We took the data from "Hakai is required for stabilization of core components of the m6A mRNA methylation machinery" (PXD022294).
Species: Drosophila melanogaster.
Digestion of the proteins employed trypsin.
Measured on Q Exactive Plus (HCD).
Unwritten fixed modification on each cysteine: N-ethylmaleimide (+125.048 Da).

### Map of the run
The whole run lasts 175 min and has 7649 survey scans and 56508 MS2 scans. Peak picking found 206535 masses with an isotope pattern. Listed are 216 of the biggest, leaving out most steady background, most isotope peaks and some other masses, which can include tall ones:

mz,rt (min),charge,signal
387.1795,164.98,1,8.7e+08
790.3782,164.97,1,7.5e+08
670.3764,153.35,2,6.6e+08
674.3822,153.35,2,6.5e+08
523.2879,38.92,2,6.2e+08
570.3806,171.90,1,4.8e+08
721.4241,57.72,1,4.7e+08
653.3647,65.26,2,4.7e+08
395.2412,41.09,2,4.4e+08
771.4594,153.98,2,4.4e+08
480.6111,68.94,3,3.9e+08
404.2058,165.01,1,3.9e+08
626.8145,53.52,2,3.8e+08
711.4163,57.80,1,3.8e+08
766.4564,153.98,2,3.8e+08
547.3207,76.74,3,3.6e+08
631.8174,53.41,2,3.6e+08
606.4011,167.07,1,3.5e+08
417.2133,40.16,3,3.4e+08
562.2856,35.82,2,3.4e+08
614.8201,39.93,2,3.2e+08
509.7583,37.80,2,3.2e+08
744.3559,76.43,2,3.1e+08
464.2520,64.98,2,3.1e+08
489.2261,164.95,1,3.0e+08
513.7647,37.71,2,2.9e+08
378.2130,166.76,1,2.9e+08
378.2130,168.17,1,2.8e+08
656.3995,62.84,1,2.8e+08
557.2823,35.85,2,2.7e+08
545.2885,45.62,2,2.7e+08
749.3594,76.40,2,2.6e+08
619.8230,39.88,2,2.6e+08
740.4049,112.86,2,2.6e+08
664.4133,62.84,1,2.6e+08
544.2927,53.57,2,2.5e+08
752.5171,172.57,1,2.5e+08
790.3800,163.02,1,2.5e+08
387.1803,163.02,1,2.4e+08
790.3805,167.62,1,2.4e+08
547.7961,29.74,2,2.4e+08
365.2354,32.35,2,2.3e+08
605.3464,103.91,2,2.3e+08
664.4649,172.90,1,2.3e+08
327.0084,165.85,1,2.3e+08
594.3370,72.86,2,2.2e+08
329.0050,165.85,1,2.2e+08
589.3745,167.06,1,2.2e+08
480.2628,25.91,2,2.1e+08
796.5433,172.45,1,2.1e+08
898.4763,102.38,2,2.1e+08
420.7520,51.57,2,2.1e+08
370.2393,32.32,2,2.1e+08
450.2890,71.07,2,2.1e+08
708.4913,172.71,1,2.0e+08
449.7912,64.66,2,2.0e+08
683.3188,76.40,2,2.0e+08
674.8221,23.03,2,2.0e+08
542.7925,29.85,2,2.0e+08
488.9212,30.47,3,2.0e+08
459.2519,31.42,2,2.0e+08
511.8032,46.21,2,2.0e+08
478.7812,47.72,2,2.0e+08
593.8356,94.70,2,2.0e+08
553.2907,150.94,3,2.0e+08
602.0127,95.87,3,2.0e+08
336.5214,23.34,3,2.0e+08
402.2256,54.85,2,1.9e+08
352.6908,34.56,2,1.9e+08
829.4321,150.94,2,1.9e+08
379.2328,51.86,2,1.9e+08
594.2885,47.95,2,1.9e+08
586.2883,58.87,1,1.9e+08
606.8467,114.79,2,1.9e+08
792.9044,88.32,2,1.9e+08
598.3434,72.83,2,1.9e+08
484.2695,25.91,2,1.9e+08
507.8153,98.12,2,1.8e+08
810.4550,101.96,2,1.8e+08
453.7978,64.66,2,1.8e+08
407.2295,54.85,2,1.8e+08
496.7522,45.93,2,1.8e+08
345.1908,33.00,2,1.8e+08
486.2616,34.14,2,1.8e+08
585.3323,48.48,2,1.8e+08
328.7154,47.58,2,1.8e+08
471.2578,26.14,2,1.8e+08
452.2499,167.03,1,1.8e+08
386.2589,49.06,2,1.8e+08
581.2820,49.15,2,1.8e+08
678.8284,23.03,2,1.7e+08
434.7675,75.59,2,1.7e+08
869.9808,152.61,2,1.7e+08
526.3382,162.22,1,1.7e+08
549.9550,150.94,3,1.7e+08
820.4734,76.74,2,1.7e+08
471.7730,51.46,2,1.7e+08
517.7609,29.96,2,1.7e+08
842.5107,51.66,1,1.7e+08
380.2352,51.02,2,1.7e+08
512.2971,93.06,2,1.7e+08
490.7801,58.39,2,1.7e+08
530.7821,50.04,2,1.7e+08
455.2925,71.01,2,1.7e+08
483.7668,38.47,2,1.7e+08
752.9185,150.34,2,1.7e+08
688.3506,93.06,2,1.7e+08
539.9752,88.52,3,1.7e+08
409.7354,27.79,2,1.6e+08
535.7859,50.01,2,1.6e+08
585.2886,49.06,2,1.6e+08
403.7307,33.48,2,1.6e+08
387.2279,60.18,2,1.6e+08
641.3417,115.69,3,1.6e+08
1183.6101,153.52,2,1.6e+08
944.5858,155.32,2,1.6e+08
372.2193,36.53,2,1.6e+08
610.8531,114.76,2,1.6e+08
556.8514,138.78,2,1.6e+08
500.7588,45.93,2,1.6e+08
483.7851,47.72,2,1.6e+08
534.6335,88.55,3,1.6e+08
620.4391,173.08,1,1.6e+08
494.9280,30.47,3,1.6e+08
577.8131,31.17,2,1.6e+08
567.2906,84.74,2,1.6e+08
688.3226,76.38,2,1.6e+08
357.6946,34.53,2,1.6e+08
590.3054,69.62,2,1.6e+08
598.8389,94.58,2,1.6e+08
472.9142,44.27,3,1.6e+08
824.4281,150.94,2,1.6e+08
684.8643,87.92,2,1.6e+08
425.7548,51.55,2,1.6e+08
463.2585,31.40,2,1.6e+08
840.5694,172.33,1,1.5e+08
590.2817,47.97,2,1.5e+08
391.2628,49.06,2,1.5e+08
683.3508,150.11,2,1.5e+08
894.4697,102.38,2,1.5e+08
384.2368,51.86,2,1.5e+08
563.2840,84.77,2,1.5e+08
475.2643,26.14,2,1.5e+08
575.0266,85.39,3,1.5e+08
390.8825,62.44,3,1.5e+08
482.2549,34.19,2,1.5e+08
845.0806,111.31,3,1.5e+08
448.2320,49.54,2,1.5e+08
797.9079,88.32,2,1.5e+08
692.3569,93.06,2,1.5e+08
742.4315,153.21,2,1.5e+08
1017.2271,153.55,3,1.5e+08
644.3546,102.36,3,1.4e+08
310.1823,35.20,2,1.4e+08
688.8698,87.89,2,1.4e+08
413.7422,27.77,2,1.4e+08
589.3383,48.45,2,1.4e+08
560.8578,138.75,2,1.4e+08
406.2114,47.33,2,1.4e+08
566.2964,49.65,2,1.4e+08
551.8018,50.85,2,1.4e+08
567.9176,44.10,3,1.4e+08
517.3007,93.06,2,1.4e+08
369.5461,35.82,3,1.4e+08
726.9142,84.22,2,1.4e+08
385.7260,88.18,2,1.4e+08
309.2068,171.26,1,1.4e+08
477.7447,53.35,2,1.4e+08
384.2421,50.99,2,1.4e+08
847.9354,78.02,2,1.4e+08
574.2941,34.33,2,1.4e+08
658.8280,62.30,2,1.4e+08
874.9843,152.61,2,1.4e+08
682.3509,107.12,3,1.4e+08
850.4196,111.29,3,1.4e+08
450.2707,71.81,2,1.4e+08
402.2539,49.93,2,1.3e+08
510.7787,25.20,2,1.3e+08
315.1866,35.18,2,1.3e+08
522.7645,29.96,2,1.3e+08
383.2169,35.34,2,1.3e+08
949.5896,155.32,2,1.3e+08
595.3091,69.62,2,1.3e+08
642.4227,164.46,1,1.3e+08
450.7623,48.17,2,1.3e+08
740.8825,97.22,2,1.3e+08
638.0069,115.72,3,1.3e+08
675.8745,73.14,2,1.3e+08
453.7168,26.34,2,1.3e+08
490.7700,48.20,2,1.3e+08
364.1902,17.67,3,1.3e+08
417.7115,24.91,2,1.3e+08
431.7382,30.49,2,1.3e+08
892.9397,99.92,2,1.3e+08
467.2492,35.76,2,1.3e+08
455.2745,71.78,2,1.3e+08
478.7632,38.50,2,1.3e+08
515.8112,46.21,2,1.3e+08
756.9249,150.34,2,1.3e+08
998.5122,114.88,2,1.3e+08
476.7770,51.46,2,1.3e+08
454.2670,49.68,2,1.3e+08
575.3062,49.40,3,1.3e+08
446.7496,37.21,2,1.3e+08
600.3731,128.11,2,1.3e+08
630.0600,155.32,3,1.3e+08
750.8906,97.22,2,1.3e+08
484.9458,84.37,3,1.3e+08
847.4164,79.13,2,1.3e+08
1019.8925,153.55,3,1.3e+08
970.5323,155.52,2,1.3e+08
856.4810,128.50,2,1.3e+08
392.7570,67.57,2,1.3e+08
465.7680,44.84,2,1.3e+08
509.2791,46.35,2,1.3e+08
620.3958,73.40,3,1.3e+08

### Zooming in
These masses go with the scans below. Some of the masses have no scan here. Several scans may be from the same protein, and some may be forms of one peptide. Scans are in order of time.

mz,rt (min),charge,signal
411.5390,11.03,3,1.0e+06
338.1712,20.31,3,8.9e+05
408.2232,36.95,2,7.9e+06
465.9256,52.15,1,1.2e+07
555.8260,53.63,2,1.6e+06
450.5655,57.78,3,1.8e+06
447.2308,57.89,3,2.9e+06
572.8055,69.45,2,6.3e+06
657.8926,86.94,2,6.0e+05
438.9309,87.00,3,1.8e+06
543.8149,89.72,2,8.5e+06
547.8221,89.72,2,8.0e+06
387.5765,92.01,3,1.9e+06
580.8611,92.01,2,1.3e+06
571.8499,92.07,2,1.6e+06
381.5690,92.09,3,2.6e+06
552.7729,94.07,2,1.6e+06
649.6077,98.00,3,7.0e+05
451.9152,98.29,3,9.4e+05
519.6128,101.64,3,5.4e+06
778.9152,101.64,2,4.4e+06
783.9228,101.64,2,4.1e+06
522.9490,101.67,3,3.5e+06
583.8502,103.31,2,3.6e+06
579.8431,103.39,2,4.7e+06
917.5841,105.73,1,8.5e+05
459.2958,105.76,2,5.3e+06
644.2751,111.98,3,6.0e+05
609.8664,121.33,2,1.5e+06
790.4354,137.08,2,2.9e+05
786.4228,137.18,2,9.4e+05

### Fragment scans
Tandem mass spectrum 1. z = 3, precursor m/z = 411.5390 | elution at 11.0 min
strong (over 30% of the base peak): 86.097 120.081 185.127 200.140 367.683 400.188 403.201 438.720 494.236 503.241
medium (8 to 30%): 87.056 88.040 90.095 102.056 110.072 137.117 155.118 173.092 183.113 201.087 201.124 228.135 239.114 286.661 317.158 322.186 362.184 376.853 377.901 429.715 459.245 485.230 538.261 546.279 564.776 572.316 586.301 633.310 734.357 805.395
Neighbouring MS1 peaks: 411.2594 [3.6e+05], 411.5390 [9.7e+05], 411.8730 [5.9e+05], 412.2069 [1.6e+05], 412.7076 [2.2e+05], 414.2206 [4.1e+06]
Likeliest peptide: unassigned

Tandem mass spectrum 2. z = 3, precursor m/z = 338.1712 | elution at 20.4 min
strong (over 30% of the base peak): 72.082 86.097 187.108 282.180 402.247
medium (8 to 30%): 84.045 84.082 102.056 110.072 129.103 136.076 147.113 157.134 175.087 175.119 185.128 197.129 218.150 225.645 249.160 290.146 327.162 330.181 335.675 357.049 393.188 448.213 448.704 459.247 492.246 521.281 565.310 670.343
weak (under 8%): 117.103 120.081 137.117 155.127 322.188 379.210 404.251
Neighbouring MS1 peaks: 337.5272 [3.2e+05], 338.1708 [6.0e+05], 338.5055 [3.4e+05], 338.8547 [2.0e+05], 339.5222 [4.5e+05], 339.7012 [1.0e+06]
Likeliest peptide: VQDPNHFR
Probability correct: 99%
Protein: glycerol kinase (Gk2, Q961K9)
Annotated peaks:
m/z 72.082: imm(V)
m/z 84.045: imm(Q-17)
m/z 110.072: imm(H)
m/z 120.081: imm(F)
m/z 175.119: y1
m/z 322.188: y2
m/z 327.162: y5-17^2
m/z 335.675: y5^2
m/z 393.188: y6^2
m/z 448.213: y7-18^2
m/z 448.704: y7-17^2
m/z 459.247: y3
m/z 670.343: y5

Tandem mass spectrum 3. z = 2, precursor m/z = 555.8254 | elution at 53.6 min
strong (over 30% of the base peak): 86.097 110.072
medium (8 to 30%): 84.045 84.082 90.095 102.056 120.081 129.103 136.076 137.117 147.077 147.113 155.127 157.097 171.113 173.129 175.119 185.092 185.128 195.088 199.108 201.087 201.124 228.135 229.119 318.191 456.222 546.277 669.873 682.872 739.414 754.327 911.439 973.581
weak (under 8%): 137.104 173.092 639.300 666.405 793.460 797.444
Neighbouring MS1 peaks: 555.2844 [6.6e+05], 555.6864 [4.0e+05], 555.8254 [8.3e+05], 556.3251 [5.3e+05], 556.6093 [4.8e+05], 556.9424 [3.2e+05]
Likeliest peptide: HGLLTTVAYK(+8.01)
Probability correct: 65%
Protein: glycerol kinase (Gk2, Q961K9), if the peptide is right
Annotated peaks:
m/z 86.097: imm(L/I)
m/z 110.072: imm(H)
m/z 136.076: imm(Y)
m/z 137.117: y1-18
m/z 155.127: y1
m/z 195.088: b2
m/z 318.191: y2
m/z 793.460: b8
m/z 973.581: y9

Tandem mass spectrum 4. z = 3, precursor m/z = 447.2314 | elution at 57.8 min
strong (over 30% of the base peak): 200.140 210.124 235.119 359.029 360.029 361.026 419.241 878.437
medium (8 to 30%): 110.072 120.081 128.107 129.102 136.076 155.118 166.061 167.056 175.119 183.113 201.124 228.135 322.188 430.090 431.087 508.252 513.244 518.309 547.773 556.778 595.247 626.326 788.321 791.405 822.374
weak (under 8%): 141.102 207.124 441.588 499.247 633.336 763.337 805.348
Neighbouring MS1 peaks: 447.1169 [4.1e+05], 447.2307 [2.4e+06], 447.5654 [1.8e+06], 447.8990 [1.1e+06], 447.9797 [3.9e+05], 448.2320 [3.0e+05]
Likeliest peptide: NLPHSSADVPFR
Probability correct: 99%
Protein: glycerol kinase (Gk2, Q961K9)
Annotated peaks:
m/z 110.072: imm(H)
m/z 120.081: imm(F)
m/z 175.119: y1
m/z 200.140: a2
m/z 207.124: PH-28 internal
m/z 210.124: y3^2
m/z 228.135: b2
m/z 235.119: PH internal
m/z 322.188: y2
m/z 419.241: y3
m/z 499.247: y9-18^2
m/z 508.252: y9^2
m/z 518.309: y4
m/z 547.773: y10-18^2
m/z 556.778: y10^2
m/z 595.247: PHSSAD internal
m/z 633.336: y5
m/z 791.405: y7
m/z 805.348: b8-17
m/z 822.374: b8
m/z 878.437: y8

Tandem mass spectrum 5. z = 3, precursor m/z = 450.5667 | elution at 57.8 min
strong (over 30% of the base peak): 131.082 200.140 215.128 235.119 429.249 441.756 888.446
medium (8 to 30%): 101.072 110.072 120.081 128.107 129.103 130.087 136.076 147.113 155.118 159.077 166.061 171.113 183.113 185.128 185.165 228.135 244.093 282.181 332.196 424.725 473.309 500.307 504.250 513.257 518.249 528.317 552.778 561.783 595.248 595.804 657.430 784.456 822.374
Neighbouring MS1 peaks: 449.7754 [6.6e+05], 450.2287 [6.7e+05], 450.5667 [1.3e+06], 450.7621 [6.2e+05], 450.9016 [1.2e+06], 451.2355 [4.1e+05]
Relative to scan 4, this peptide measures about 10.01 Da heavier. Recurring here: scan 4's b2 and b8. Moved by the same mass, divided by the ion's charge: that scan's y1 to 185.128, y2 to 332.196, y3 to 429.249, y3^2 to 215.128, y4 to 528.317.
Likeliest peptide: NLPHSSADVPFR(+10.01)
Probability correct: 99%
Protein: glycerol kinase (Gk2, Q961K9)
Annotated peaks:
m/z 110.072: imm(H)
m/z 120.081: imm(F)
m/z 131.082: SA-28 internal
m/z 159.077: SA internal
m/z 185.128: y1
m/z 200.140: a2
m/z 215.128: y3^2
m/z 228.135: b2
m/z 235.119: PH internal
m/z 332.196: y2
m/z 429.249: y3
m/z 504.250: y9-18^2
m/z 513.257: y9^2
m/z 528.317: y4
m/z 552.778: y10-18^2
m/z 561.783: y10^2
m/z 595.248: PHSSAD internal
m/z 822.374: b8
m/z 888.446: y8

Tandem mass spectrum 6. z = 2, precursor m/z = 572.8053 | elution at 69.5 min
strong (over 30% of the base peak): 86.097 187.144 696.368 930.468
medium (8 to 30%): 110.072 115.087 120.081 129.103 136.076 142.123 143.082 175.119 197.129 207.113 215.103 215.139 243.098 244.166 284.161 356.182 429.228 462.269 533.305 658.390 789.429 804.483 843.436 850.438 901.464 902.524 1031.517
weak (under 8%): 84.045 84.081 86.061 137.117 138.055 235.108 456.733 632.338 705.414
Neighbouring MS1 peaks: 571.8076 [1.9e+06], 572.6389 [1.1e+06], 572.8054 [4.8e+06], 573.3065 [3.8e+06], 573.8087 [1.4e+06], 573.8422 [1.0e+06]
Likeliest peptide: ITSFYATVSR
Probability correct: 99%
Protein: Actin-histidine N-methyltransferase (Setd3, Q9W3U1)
Annotated peaks:
m/z 86.097: imm(L/I)
m/z 120.081: imm(F)
m/z 136.076: imm(Y)
m/z 175.119: y1
m/z 187.144: a2
m/z 197.129: b2-18
m/z 207.113: SF-28 internal
m/z 215.139: b2
m/z 235.108: SF internal
m/z 284.161: b3-18
m/z 456.733: y8-18^2
m/z 462.269: y4
m/z 533.305: y5
m/z 696.368: y6
m/z 843.436: y7
m/z 930.468: y8
m/z 1031.517: y9

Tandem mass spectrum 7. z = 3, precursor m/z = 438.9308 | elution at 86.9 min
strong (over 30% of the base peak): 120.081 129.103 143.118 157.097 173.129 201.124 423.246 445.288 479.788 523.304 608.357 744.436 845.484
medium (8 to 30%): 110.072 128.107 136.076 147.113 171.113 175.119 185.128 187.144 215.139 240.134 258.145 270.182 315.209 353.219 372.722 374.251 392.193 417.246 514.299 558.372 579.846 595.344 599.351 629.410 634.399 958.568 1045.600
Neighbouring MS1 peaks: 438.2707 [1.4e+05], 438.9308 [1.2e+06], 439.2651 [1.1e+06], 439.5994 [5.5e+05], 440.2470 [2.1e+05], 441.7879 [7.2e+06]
Likeliest peptide: VGLSLTDALAAKR
Probability correct: 99%
Protein: Actin-histidine N-methyltransferase (Setd3, Q9W3U1)
Annotated peaks:
m/z 129.103: a2
m/z 143.118: GL-28 internal
m/z 157.097: b2
m/z 171.113: GL internal
m/z 173.129: LS-28 internal
m/z 175.119: y1
m/z 185.128: AL internal
m/z 187.144: LT-28 internal
m/z 201.124: LS internal
m/z 215.139: LT internal
m/z 240.134: GLS-18 internal
m/z 258.145: GLS internal
m/z 270.182: b3
m/z 315.209: y6^2
m/z 372.722: y7^2
m/z 374.251: y3
m/z 423.246: y8^2
m/z 445.288: y4
m/z 479.788: y9^2
m/z 514.299: y10-18^2
m/z 523.304: y10^2
m/z 558.372: y5
m/z 579.846: y11^2
m/z 599.351: y12-18^2
m/z 608.357: y12^2
m/z 629.410: y6
m/z 744.436: y7
m/z 845.484: y8
m/z 958.568: y9
m/z 1045.600: y10

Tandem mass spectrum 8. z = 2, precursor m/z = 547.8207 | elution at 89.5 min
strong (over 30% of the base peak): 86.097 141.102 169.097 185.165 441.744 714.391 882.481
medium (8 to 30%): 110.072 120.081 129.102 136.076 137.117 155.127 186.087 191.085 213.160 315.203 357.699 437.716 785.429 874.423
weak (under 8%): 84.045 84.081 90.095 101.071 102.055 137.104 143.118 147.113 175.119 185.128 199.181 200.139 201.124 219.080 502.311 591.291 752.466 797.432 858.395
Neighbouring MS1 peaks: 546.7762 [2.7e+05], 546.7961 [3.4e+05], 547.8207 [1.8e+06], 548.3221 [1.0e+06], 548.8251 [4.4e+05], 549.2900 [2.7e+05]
Likeliest peptide: VLPAPDFISK(+8.01)
Probability correct: 99%
Protein: Actin-histidine N-methyltransferase (Setd3, Q9W3U1)
Annotated peaks:
m/z 86.097: imm(L/I)
m/z 120.081: imm(F)
m/z 137.117: y1-18
m/z 141.102: PA-28 internal
m/z 155.127: y1
m/z 169.097: PA internal
m/z 185.165: a2
m/z 201.124: IS internal
m/z 213.160: b2
m/z 357.699: y6^2
m/z 441.744: y8^2
m/z 502.311: y4
m/z 714.391: y6
m/z 785.429: y7
m/z 882.481: y8

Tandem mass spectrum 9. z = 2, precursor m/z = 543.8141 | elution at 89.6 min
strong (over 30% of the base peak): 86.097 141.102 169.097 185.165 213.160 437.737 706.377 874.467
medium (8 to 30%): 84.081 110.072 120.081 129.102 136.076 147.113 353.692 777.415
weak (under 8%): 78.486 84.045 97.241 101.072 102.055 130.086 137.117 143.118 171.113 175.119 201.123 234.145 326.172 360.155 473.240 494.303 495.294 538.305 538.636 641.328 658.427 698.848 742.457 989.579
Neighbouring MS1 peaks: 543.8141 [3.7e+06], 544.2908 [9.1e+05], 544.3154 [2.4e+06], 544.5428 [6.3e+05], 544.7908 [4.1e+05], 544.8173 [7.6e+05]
Against scan 8, the neutral mass is about 8.01 Da lighter. Shared peaks include that scan's b2. Moved by the same mass, divided by the ion's charge: that scan's y1 to 147.113, y4 to 494.303, y6 to 706.377, y6^2 to 353.692, y7 to 777.415.
Likeliest peptide: VLPAPDFISK
Probability correct: 99%
Protein: Actin-histidine N-methyltransferase (Setd3, Q9W3U1)
Annotated peaks:
m/z 84.081: imm(K-17)
m/z 86.097: imm(L/I)
m/z 120.081: imm(F)
m/z 129.102: y1-18
m/z 130.086: y1-17
m/z 141.102: PA-28 internal
m/z 147.113: y1
m/z 169.097: PA internal
m/z 185.165: a2
m/z 201.123: IS internal
m/z 213.160: b2
m/z 234.145: y2
m/z 353.692: y6^2
m/z 360.155: PDF internal
m/z 437.737: y8^2
m/z 473.240: PDFI internal
m/z 494.303: y4
m/z 641.328: PAPDFI internal
m/z 706.377: y6
m/z 777.415: y7
m/z 874.467: y8

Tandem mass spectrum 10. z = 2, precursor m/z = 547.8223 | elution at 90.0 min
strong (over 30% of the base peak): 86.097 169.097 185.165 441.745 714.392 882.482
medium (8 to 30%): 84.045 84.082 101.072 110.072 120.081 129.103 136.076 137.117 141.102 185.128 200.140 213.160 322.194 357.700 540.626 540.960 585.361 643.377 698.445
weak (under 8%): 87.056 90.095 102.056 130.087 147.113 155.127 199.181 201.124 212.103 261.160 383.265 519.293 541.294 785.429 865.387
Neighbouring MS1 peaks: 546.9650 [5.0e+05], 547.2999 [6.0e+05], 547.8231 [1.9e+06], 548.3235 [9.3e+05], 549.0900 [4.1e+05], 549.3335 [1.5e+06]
Same precursor as scan 8 and at about the same time. The peaks in common include that scan's b2, y1, y6, y6^2, y7, y8 and y8^2.
Likeliest peptide: VLPAPDFISK(+8.01)
Probability correct: 70%
Protein: Actin-histidine N-methyltransferase (Setd3, Q9W3U1), if the peptide is right
Annotated peaks:
m/z 86.097: imm(L/I)
m/z 120.081: imm(F)
m/z 137.117: y1-18
m/z 141.102: PA-28 internal
m/z 155.127: y1
m/z 169.097: PA internal
m/z 185.165: a2
m/z 201.124: IS internal
m/z 213.160: b2
m/z 261.160: FI internal
m/z 357.700: y6^2
m/z 441.745: y8^2
m/z 714.392: y6
m/z 785.429: y7
m/z 882.482: y8

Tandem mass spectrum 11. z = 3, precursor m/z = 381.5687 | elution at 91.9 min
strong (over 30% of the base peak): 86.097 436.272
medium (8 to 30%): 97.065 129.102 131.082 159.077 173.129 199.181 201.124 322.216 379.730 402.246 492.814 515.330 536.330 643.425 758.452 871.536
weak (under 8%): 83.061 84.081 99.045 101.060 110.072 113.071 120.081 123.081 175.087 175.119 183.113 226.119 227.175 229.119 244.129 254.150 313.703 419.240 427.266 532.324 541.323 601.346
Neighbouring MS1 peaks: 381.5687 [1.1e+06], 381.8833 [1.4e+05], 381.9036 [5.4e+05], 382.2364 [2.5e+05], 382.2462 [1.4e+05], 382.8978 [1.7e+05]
Likeliest peptide: ASILDKLNIR
Probability correct: 99%
Protein: Actin-histidine N-methyltransferase (Setd3, Q9W3U1)
Annotated peaks:
m/z 84.081: imm(K-17)
m/z 86.097: imm(L/I)
m/z 131.082: a2
m/z 159.077: b2
m/z 173.129: SI-28 internal
m/z 175.119: y1
m/z 183.113: SI-18 internal
m/z 199.181: IL-28 internal
m/z 201.124: SI internal
m/z 227.175: IL internal
m/z 229.119: LD internal
m/z 244.129: DK internal
m/z 254.150: b3-18
m/z 313.703: y5-17^2
m/z 322.216: y5^2
m/z 379.730: y6^2
m/z 402.246: y3
m/z 427.266: y7-18^2
m/z 436.272: y7^2
m/z 492.814: y8^2
m/z 515.330: y4
m/z 536.330: y9^2
m/z 643.425: y5
m/z 758.452: y6
m/z 871.536: y7

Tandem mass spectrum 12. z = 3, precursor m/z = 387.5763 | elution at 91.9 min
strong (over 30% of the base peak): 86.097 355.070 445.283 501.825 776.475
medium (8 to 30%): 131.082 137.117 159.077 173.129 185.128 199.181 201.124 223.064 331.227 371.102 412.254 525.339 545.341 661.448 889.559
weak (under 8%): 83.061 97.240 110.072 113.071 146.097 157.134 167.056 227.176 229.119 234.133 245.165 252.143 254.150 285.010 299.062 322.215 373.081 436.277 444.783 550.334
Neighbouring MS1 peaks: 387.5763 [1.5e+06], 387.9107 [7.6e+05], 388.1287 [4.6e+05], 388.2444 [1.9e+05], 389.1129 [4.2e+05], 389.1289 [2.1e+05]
Compared with scan 11, the neutral mass is about 18.02 Da heavier. Recurring here: scan 11's b2. Shifted by that mass, divided by the ion's charge: scan 11's y5 to 661.448, y5^2 to 331.227, y6 to 776.475, y7 to 889.559, y7^2 to 445.283.
Likeliest peptide: ASILDK(+8.01)LNIR(+10.01)
Probability correct: 99%
Protein: Actin-histidine N-methyltransferase (Setd3, Q9W3U1)
Annotated peaks:
m/z 86.097: imm(L/I)
m/z 131.082: a2
m/z 159.077: b2
m/z 173.129: SI-28 internal
m/z 185.128: y1
m/z 199.181: IL-28 internal
m/z 201.124: SI internal
m/z 227.176: IL internal
m/z 229.119: LD internal
m/z 252.143: DK(+8.01) internal
m/z 254.150: b3-18
m/z 331.227: y5^2
m/z 412.254: y3
m/z 436.277: y7-18^2
m/z 445.283: y7^2
m/z 501.825: y8^2
m/z 525.339: y4
m/z 545.341: y9^2
m/z 661.448: y5
m/z 776.475: y6
m/z 889.559: y7

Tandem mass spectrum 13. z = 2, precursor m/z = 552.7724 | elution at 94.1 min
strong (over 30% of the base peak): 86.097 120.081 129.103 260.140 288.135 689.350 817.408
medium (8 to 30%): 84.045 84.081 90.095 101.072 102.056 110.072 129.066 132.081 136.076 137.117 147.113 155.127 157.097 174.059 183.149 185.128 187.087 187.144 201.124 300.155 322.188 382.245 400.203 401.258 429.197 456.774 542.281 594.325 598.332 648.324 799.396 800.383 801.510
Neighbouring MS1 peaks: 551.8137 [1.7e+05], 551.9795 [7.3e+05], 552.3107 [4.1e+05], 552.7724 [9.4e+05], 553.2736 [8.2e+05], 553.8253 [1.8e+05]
Likeliest peptide: TWQFLEDR(+10.01)
Probability correct: 99%
Protein: Actin-histidine N-methyltransferase (Setd3, Q9W3U1)
Annotated peaks:
m/z 84.045: imm(E-18)
m/z 86.097: imm(L/I)
m/z 101.072: imm(Q)
m/z 102.056: imm(E)
m/z 120.081: imm(F)
m/z 185.128: y1
m/z 260.140: a2
m/z 288.135: b2
m/z 300.155: y2
m/z 400.203: y6-18^2
m/z 429.197: y3
m/z 542.281: y4
m/z 689.350: y5
m/z 799.396: y6-18
m/z 800.383: y6-17
m/z 817.408: y6

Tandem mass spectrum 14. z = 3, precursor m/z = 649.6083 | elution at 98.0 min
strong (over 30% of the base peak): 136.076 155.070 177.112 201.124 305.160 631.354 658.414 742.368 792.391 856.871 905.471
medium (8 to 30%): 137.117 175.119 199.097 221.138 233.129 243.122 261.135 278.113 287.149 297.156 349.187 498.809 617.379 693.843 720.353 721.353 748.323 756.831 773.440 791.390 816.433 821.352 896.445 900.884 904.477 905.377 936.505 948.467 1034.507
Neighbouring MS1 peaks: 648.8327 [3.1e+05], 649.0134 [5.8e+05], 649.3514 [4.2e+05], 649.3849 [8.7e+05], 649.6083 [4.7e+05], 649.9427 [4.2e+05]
Likeliest peptide: M(+15.99)SAEQLDHWCSDLDR
Probability correct: 90%
Protein: Actin-histidine N-methyltransferase (Setd3, Q9W3U1)
Annotated peaks:
m/z 175.119: y1
m/z 278.113: a3
m/z 748.323: y11-17^2
m/z 756.831: y11^2
m/z 821.352: y12^2
m/z 856.871: y13^2

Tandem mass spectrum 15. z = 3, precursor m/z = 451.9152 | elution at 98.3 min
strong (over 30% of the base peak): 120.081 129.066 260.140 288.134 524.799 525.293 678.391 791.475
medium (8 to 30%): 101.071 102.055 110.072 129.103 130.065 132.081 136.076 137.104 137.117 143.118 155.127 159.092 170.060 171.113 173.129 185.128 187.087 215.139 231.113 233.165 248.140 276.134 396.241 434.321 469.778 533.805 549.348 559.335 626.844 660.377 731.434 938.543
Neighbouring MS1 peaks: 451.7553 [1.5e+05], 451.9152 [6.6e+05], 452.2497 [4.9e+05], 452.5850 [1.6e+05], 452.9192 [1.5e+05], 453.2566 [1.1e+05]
Compared with scan 13, this peptide measures about 249.19 Da heavier. Recurring here: scan 13's b2. Shifted by that mass: that scan's y1 to 434.321 (y3 here), y2 to 549.348 (y4 here), y3 to 678.391 (y5 here), y4 to 791.475 (y6 here), y5 to 938.543 (y7 here).
Likeliest peptide: TWQFLEDR(+10.01)LK(+8.01)
Probability correct: 99%
Protein: Actin-histidine N-methyltransferase (Setd3, Q9W3U1)
Annotated peaks:
m/z 101.071: imm(Q)
m/z 102.055: imm(E)
m/z 120.081: imm(F)
m/z 137.117: y1-18
m/z 155.127: y1
m/z 159.092: imm(W)
m/z 248.140: QF-28 internal
m/z 260.140: a2
m/z 276.134: QF internal
m/z 288.134: b2
m/z 396.241: y6^2
m/z 434.321: y3
m/z 469.778: y7^2
m/z 524.799: y8-18^2
m/z 525.293: y8-17^2
m/z 533.805: y8^2
m/z 549.348: y4
m/z 626.844: y9^2
m/z 660.377: y5-18
m/z 678.391: y5
m/z 791.475: y6
m/z 938.543: y7

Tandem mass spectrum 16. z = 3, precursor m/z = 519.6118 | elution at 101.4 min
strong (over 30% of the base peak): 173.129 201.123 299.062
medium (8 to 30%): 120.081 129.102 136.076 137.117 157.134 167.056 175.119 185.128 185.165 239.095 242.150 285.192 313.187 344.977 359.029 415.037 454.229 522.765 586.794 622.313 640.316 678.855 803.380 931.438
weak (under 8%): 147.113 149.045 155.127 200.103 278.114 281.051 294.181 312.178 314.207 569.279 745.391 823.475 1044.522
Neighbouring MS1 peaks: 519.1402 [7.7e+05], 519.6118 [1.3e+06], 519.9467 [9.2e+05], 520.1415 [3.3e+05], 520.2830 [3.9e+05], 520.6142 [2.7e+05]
Likeliest peptide: SILAGALQYAQEHR
Probability correct: 99%
Protein: Actin-histidine N-methyltransferase (Setd3, Q9W3U1)
Annotated peaks:
m/z 136.076: imm(Y)
m/z 157.134: LA-28 internal
m/z 173.129: a2
m/z 175.119: y1
m/z 185.128: LA internal
m/z 200.103: AQ internal
m/z 201.123: b2
m/z 242.150: LQ internal
m/z 312.178: y2
m/z 313.187: ALQ internal
m/z 314.207: b3
m/z 522.765: y8^2
m/z 569.279: y4
m/z 586.794: y10^2
m/z 622.313: y11^2
m/z 640.316: y5
m/z 678.855: y12^2
m/z 803.380: y6
m/z 931.438: y7
m/z 1044.522: y8

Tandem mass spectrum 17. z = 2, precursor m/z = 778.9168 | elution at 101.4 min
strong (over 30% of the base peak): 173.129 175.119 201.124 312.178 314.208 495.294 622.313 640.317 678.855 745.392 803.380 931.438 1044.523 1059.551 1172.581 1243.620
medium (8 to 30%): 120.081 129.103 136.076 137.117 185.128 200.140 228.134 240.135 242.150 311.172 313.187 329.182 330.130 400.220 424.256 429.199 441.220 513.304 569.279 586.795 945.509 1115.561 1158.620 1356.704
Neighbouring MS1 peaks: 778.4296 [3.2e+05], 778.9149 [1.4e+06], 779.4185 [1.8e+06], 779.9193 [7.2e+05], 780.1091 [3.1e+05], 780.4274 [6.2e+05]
Same neutral mass as scan 16, in a different charge state and at about the same time. Recurring here: that scan's y4, y5, y6, y7, y8, y10^2, y11^2 and y12^2.
Likeliest peptide: SILAGALQYAQEHR
Probability correct: 99%
Protein: Actin-histidine N-methyltransferase (Setd3, Q9W3U1)
Annotated peaks:
m/z 136.076: imm(Y)
m/z 173.129: a2
m/z 175.119: y1
m/z 185.128: LA internal
m/z 201.124: b2
m/z 242.150: LQ internal
m/z 312.178: y2
m/z 313.187: ALQ internal
m/z 314.208: b3
m/z 424.256: b5-18
m/z 441.220: y3
m/z 495.294: b6-18
m/z 513.304: b6
m/z 569.279: y4
m/z 586.795: y10^2
m/z 622.313: y11^2
m/z 640.317: y5
m/z 678.855: y12^2
m/z 803.380: y6
m/z 931.438: y7
m/z 1044.523: y8
m/z 1115.561: y9
m/z 1172.581: y10
m/z 1243.620: y11
m/z 1356.704: y12

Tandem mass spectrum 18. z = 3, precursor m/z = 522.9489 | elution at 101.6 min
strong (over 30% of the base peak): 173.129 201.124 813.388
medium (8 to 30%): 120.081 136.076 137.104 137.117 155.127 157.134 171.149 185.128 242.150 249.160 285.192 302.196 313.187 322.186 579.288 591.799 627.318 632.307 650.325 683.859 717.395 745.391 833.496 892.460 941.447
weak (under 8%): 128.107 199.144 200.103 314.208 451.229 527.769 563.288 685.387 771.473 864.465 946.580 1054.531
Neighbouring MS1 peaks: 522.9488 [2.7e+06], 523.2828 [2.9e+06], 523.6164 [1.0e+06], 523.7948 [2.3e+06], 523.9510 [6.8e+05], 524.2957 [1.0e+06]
Compared with scan 17, the neutral mass is about 10.01 Da heavier. Recurring here: that scan's b2 and b3. Moved by the same mass: that scan's y1 to 185.128, y2 to 322.186, y3 to 451.229, y4 to 579.288, y5 to 650.325.
Likeliest peptide: SILAGALQYAQEHR(+10.01)
Probability correct: 99%
Protein: Actin-histidine N-methyltransferase (Setd3, Q9W3U1)
Annotated peaks:
m/z 136.076: imm(Y)
m/z 173.129: a2
m/z 185.128: y1
m/z 200.103: AQ internal
m/z 201.124: b2
m/z 242.150: LQ internal
m/z 313.187: ALQ internal
m/z 314.208: b3
m/z 322.186: y2
m/z 451.229: y3
m/z 527.769: y8^2
m/z 563.288: y9^2
m/z 579.288: y4
m/z 591.799: y10^2
m/z 627.318: y11^2
m/z 650.325: y5
m/z 683.859: y12^2
m/z 813.388: y6
m/z 941.447: y7
m/z 1054.531: y8

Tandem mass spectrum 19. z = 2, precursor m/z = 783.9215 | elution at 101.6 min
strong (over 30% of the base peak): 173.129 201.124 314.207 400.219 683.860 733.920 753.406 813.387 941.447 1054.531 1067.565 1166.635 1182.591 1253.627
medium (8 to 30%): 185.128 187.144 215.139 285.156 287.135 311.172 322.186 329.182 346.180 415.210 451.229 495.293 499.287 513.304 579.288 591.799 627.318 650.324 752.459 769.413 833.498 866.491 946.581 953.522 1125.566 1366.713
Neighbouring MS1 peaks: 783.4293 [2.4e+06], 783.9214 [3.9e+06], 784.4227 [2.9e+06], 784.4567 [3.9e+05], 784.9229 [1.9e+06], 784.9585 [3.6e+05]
The same neutral mass as scan 18, at another charge and at about the same time. Recurring here: that scan's y4, y5, y6, y7, y8, y10^2, y11^2 and y12^2.
Likeliest peptide: SILAGALQYAQEHR(+10.01)
Probability correct: 99%
Protein: Actin-histidine N-methyltransferase (Setd3, Q9W3U1)
Annotated peaks:
m/z 173.129: a2
m/z 185.128: y1
m/z 201.124: b2
m/z 314.207: b3
m/z 322.186: y2
m/z 451.229: y3
m/z 495.293: b6-18
m/z 513.304: b6
m/z 579.288: y4
m/z 591.799: y10^2
m/z 627.318: y11^2
m/z 650.324: y5
m/z 683.860: y12^2
m/z 813.387: y6
m/z 941.447: y7
m/z 1054.531: y8
m/z 1125.566: y9
m/z 1182.591: y10
m/z 1253.627: y11
m/z 1366.713: y12

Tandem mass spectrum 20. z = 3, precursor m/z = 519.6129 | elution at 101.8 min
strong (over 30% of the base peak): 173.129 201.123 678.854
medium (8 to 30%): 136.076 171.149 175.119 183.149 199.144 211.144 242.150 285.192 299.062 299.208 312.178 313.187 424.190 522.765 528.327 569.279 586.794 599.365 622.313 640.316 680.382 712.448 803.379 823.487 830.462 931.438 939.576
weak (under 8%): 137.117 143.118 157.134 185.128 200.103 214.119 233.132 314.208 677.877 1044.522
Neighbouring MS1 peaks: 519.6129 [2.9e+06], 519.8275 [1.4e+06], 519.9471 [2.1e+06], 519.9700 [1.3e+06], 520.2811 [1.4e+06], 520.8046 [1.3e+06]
The same neutral mass as scan 17, in a different charge state and at about the same time. Shared peaks include scan 17's y4, y5, y6, y7, y8, y10^2, y11^2 and y12^2.
Likeliest peptide: SILAGALQYAQEHR
Probability correct: 99%
Protein: Actin-histidine N-methyltransferase (Setd3, Q9W3U1)
Annotated peaks:
m/z 136.076: imm(Y)
m/z 157.134: LA-28 internal
m/z 173.129: a2
m/z 175.119: y1
m/z 185.128: LA internal
m/z 200.103: AQ internal
m/z 201.123: b2
m/z 242.150: LQ internal
m/z 312.178: y2
m/z 313.187: ALQ internal
m/z 314.208: b3
m/z 424.190: y3-17
m/z 522.765: y8^2
m/z 569.279: y4
m/z 586.794: y10^2
m/z 622.313: y11^2
m/z 640.316: y5
m/z 678.854: y12^2
m/z 803.379: y6
m/z 931.438: y7
m/z 1044.522: y8

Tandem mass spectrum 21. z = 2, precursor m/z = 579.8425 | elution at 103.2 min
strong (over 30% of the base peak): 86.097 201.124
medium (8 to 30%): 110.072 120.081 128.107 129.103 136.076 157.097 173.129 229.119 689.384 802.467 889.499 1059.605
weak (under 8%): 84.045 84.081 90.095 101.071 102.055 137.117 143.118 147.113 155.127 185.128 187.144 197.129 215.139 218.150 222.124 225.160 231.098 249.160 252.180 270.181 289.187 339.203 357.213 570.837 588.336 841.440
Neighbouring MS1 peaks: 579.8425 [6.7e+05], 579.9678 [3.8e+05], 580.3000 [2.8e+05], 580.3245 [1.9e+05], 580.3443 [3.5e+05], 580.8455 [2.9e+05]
Relative to scan 7, the neutral mass is about 156.10 Da lighter. The peaks in common include scan 7's b2 and b3. Moved by the same mass: scan 7's y3 to 218.150 (y2 here), y4 to 289.187 (y3 here), y7 to 588.336 (y6 here), y8 to 689.384 (y7 here), y9 to 802.467 (y8 here).
Likeliest peptide: VGLSLTDALAAK
Probability correct: 99%
Protein: Actin-histidine N-methyltransferase (Setd3, Q9W3U1)
Annotated peaks:
m/z 84.081: imm(K-17)
m/z 86.097: imm(L/I)
m/z 129.103: a2
m/z 147.113: y1
m/z 157.097: b2
m/z 185.128: AL internal
m/z 187.144: LT-28 internal
m/z 197.129: LT-18 internal
m/z 201.124: y2-17
m/z 215.139: LT internal
m/z 218.150: y2
m/z 270.181: b3
m/z 289.187: y3
m/z 339.203: b4-18
m/z 357.213: b4
m/z 570.837: p-18^2
m/z 588.336: y6
m/z 689.384: y7
m/z 802.467: y8
m/z 889.499: y9
m/z 1059.605: y11

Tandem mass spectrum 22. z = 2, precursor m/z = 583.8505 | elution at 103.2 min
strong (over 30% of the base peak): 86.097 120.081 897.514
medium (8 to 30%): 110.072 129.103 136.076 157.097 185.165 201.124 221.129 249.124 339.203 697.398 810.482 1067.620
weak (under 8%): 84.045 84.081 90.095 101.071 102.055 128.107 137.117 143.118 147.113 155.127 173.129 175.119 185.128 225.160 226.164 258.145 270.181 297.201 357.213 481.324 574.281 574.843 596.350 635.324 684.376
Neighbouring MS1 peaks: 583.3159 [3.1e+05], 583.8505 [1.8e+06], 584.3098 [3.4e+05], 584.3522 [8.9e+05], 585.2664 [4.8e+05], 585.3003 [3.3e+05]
Relative to scan 21, this peptide measures about 8.02 Da heavier. Shared peaks include scan 21's b2, b3 and b4. Moved by the same mass: scan 21's y1 to 155.127, y2 to 226.164, y3 to 297.201, y6 to 596.350, y7 to 697.398.
Likeliest peptide: VGLSLTDALAAK(+8.01)
Probability correct: 99%
Protein: Actin-histidine N-methyltransferase (Setd3, Q9W3U1)
Annotated peaks:
m/z 86.097: imm(L/I)
m/z 129.103: a2
m/z 137.117: y1-18
m/z 155.127: y1
m/z 157.097: b2
m/z 173.129: LS-28 internal
m/z 185.128: AL internal
m/z 201.124: LS internal
m/z 226.164: y2
m/z 258.145: GLS internal
m/z 270.181: b3
m/z 297.201: y3
m/z 339.203: b4-18
m/z 357.213: b4
m/z 481.324: y5
m/z 574.843: p-18^2
m/z 596.350: y6
m/z 697.398: y7
m/z 810.482: y8
m/z 897.514: y9
m/z 1067.620: y11

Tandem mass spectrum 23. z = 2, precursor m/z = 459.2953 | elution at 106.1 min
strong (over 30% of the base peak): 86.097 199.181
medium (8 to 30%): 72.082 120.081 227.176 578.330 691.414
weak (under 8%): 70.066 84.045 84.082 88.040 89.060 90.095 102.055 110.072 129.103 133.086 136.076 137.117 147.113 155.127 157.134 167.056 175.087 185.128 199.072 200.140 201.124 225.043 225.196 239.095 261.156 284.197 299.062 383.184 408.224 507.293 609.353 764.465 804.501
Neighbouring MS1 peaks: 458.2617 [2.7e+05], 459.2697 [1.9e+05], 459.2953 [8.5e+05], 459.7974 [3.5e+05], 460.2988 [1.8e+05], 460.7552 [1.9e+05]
Likeliest peptide: LLLAVFNK
Probability correct: 99%
Protein: Actin-histidine N-methyltransferase (Setd3, Q9W3U1)
Annotated peaks:
m/z 72.082: imm(V)
m/z 84.082: imm(K-17)
m/z 86.097: imm(L/I)
m/z 120.081: imm(F)
m/z 129.103: y1-18
m/z 147.113: y1
m/z 157.134: LA-28 internal
m/z 185.128: LA internal
m/z 199.181: a2
m/z 227.176: b2
m/z 261.156: y2
m/z 284.197: LAV internal
m/z 408.224: y3
m/z 507.293: y4
m/z 578.330: y5
m/z 691.414: y6
m/z 804.501: y7

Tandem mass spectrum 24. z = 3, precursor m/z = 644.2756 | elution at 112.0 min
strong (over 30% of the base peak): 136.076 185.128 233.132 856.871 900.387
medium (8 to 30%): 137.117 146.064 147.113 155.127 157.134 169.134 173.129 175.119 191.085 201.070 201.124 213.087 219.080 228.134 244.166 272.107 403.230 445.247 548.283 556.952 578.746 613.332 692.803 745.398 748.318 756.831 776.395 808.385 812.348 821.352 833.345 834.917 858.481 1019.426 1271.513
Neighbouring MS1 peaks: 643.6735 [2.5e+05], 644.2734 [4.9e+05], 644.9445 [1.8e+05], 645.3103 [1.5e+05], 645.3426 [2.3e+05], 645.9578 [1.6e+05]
Relative to scan 14, the neutral mass is about 16.00 Da lighter. The peaks in common include that scan's y1, y11^2 and y13^2.
Likeliest peptide: MSAEQLDHWCSDLDR
Probability correct: 99%
Protein: Actin-histidine N-methyltransferase (Setd3, Q9W3U1)
Annotated peaks:
m/z 175.119: y1
m/z 191.085: a2
m/z 201.070: b2-18
m/z 219.080: b2
m/z 272.107: b3-18
m/z 403.230: y3
m/z 578.746: y8^2
m/z 692.803: y10^2
m/z 748.318: y11-17^2
m/z 756.831: y11^2
m/z 812.348: y12-18^2
m/z 833.345: y6
m/z 856.871: y13^2
m/z 900.387: y14^2
m/z 1019.426: y7
m/z 1271.513: y9

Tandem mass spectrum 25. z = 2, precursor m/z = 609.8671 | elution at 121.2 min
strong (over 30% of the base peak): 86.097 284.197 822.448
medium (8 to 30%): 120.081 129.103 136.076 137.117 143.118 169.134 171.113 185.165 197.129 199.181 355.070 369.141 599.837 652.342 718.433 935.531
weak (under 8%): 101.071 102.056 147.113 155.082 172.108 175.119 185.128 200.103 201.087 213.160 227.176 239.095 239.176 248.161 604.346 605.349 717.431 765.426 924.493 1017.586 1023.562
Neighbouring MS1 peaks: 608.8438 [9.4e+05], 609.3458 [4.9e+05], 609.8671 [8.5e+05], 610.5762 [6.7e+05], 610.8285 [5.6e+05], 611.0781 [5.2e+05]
Likeliest peptide: GIIIGLTQFTR
Probability correct: 99%
Protein: glycerol kinase (Gk2, Q961K9)
Annotated peaks:
m/z 86.097: imm(L/I)
m/z 101.071: imm(Q)
m/z 120.081: imm(F)
m/z 143.118: a2
m/z 171.113: b2
m/z 175.119: y1
m/z 199.181: II-28 internal
m/z 227.176: II internal
m/z 284.197: b3
m/z 652.342: y5
m/z 765.426: y6
m/z 822.448: y7
m/z 935.531: y8

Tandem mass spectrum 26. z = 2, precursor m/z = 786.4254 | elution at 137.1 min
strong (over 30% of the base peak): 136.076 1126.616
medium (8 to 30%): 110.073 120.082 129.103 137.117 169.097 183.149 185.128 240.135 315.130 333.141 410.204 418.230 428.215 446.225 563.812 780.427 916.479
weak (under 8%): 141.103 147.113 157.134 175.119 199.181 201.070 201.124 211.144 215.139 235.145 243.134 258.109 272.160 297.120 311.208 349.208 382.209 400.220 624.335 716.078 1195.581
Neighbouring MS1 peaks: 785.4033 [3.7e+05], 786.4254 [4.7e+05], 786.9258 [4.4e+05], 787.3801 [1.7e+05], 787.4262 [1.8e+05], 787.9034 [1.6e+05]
Likeliest peptide: SSTGLPISTYFSALK
Probability correct: 90%
Protein: glycerol kinase (Gk2, Q961K9)
Annotated peaks:
m/z 120.082: imm(F)
m/z 129.103: y1-18
m/z 136.076: imm(Y)
m/z 147.113: y1
m/z 157.134: AL-28 internal
m/z 183.149: LP-28 internal
m/z 185.128: AL internal
m/z 201.124: IS internal
m/z 211.144: LP internal
m/z 258.109: b3-18
m/z 272.160: TGL internal
m/z 315.130: b4-18
m/z 333.141: b4
m/z 418.230: a5
m/z 428.215: b5-18
m/z 446.225: b5
m/z 563.812: y10^2
m/z 916.479: y8
m/z 1126.616: y10

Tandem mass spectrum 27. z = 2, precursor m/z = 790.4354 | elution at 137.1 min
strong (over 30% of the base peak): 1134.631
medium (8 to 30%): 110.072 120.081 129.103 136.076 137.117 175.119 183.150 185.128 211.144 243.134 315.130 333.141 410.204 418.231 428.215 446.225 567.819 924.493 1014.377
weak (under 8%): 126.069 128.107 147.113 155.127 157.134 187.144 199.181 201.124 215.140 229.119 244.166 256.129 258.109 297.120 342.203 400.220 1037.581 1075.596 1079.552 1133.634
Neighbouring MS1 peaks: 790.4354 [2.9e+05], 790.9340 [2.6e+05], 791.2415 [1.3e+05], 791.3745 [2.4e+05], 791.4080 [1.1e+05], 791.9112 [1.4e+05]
Against scan 26, the neutral mass is about 8.02 Da heavier. Recurring here: scan 26's b4 and b5. Shifted by that mass, divided by the ion's charge: that scan's y1 to 155.127, y8 to 924.493, y10 to 1134.631, y10^2 to 567.819.
Likeliest peptide: SSTGLPISTYFSALK(+8.01)
Probability correct: 80%
Protein: glycerol kinase (Gk2, Q961K9), if the peptide is right
Annotated peaks:
m/z 120.081: imm(F)
m/z 136.076: imm(Y)
m/z 137.117: y1-18
m/z 155.127: y1
m/z 157.134: AL-28 internal
m/z 183.150: LP-28 internal
m/z 185.128: AL internal
m/z 201.124: IS internal
m/z 211.144: LP internal
m/z 258.109: b3-18
m/z 315.130: b4-18
m/z 333.141: b4
m/z 418.231: a5
m/z 428.215: b5-18
m/z 446.225: b5
m/z 567.819: y10^2
m/z 924.493: y8
m/z 1037.581: y9
m/z 1134.631: y10

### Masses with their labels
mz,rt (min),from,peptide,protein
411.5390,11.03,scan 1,unassigned,-
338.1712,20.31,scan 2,VQDPNHFR,Gk2
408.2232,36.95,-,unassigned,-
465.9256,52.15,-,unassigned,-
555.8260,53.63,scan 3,HGLLTTVAYK(+8.01) (uncertain),"Gk2, if the peptide is right"
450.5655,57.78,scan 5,NLPHSSADVPFR(+10.01),Gk2
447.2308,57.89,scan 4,NLPHSSADVPFR,Gk2
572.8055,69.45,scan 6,ITSFYATVSR,Setd3
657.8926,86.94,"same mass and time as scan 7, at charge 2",VGLSLTDALAAKR,Setd3
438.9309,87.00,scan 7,VGLSLTDALAAKR,Setd3
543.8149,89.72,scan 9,VLPAPDFISK,Setd3
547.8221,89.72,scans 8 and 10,VLPAPDFISK(+8.01),Setd3
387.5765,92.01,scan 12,ASILDK(+8.01)LNIR(+10.01),Setd3
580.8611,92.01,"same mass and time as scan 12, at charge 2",ASILDK(+8.01)LNIR(+10.01),Setd3
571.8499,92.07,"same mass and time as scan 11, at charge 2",ASILDKLNIR,Setd3
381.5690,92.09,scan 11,ASILDKLNIR,Setd3
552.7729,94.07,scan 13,TWQFLEDR(+10.01),Setd3
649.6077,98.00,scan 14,M(+15.99)SAEQLDHWCSDLDR,Setd3
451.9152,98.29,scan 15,TWQFLEDR(+10.01)LK(+8.01),Setd3
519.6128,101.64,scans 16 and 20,SILAGALQYAQEHR,Setd3
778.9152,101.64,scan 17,SILAGALQYAQEHR,Setd3
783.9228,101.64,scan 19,SILAGALQYAQEHR(+10.01),Setd3
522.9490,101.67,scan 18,SILAGALQYAQEHR(+10.01),Setd3
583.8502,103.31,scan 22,VGLSLTDALAAK(+8.01),Setd3
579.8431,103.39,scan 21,VGLSLTDALAAK,Setd3
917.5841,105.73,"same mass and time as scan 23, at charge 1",LLLAVFNK,Setd3
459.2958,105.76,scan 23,LLLAVFNK,Setd3
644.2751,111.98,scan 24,MSAEQLDHWCSDLDR,Setd3
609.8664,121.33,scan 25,GIIIGLTQFTR,Gk2
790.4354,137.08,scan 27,SSTGLPISTYFSALK(+8.01) (uncertain),"Gk2, if the peptide is right"
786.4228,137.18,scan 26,SSTGLPISTYFSALK,Gk2

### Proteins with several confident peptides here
- Scans 2, 4, 5, 25 and 26: 4 peptides of glycerol kinase (Gk2, Q961K9). These scans cover residues 6-17, 150-172 and 396-406 of its 576 residues. Scans 3 and 27 may belong here too.
- Scans 6, 7, 8, 9, 11, 12, 13, 14, 15, 16, 17, 18, 19, 20, 21, 22, 23 and 24: 10 peptides of Actin-histidine N-methyltransferase (Setd3, Q9W3U1). These scans cover residues 334-343, 391-413, 420-429, 440-454, 473-490 and 522-535 of its 537 residues. Scan 10 may belong here too.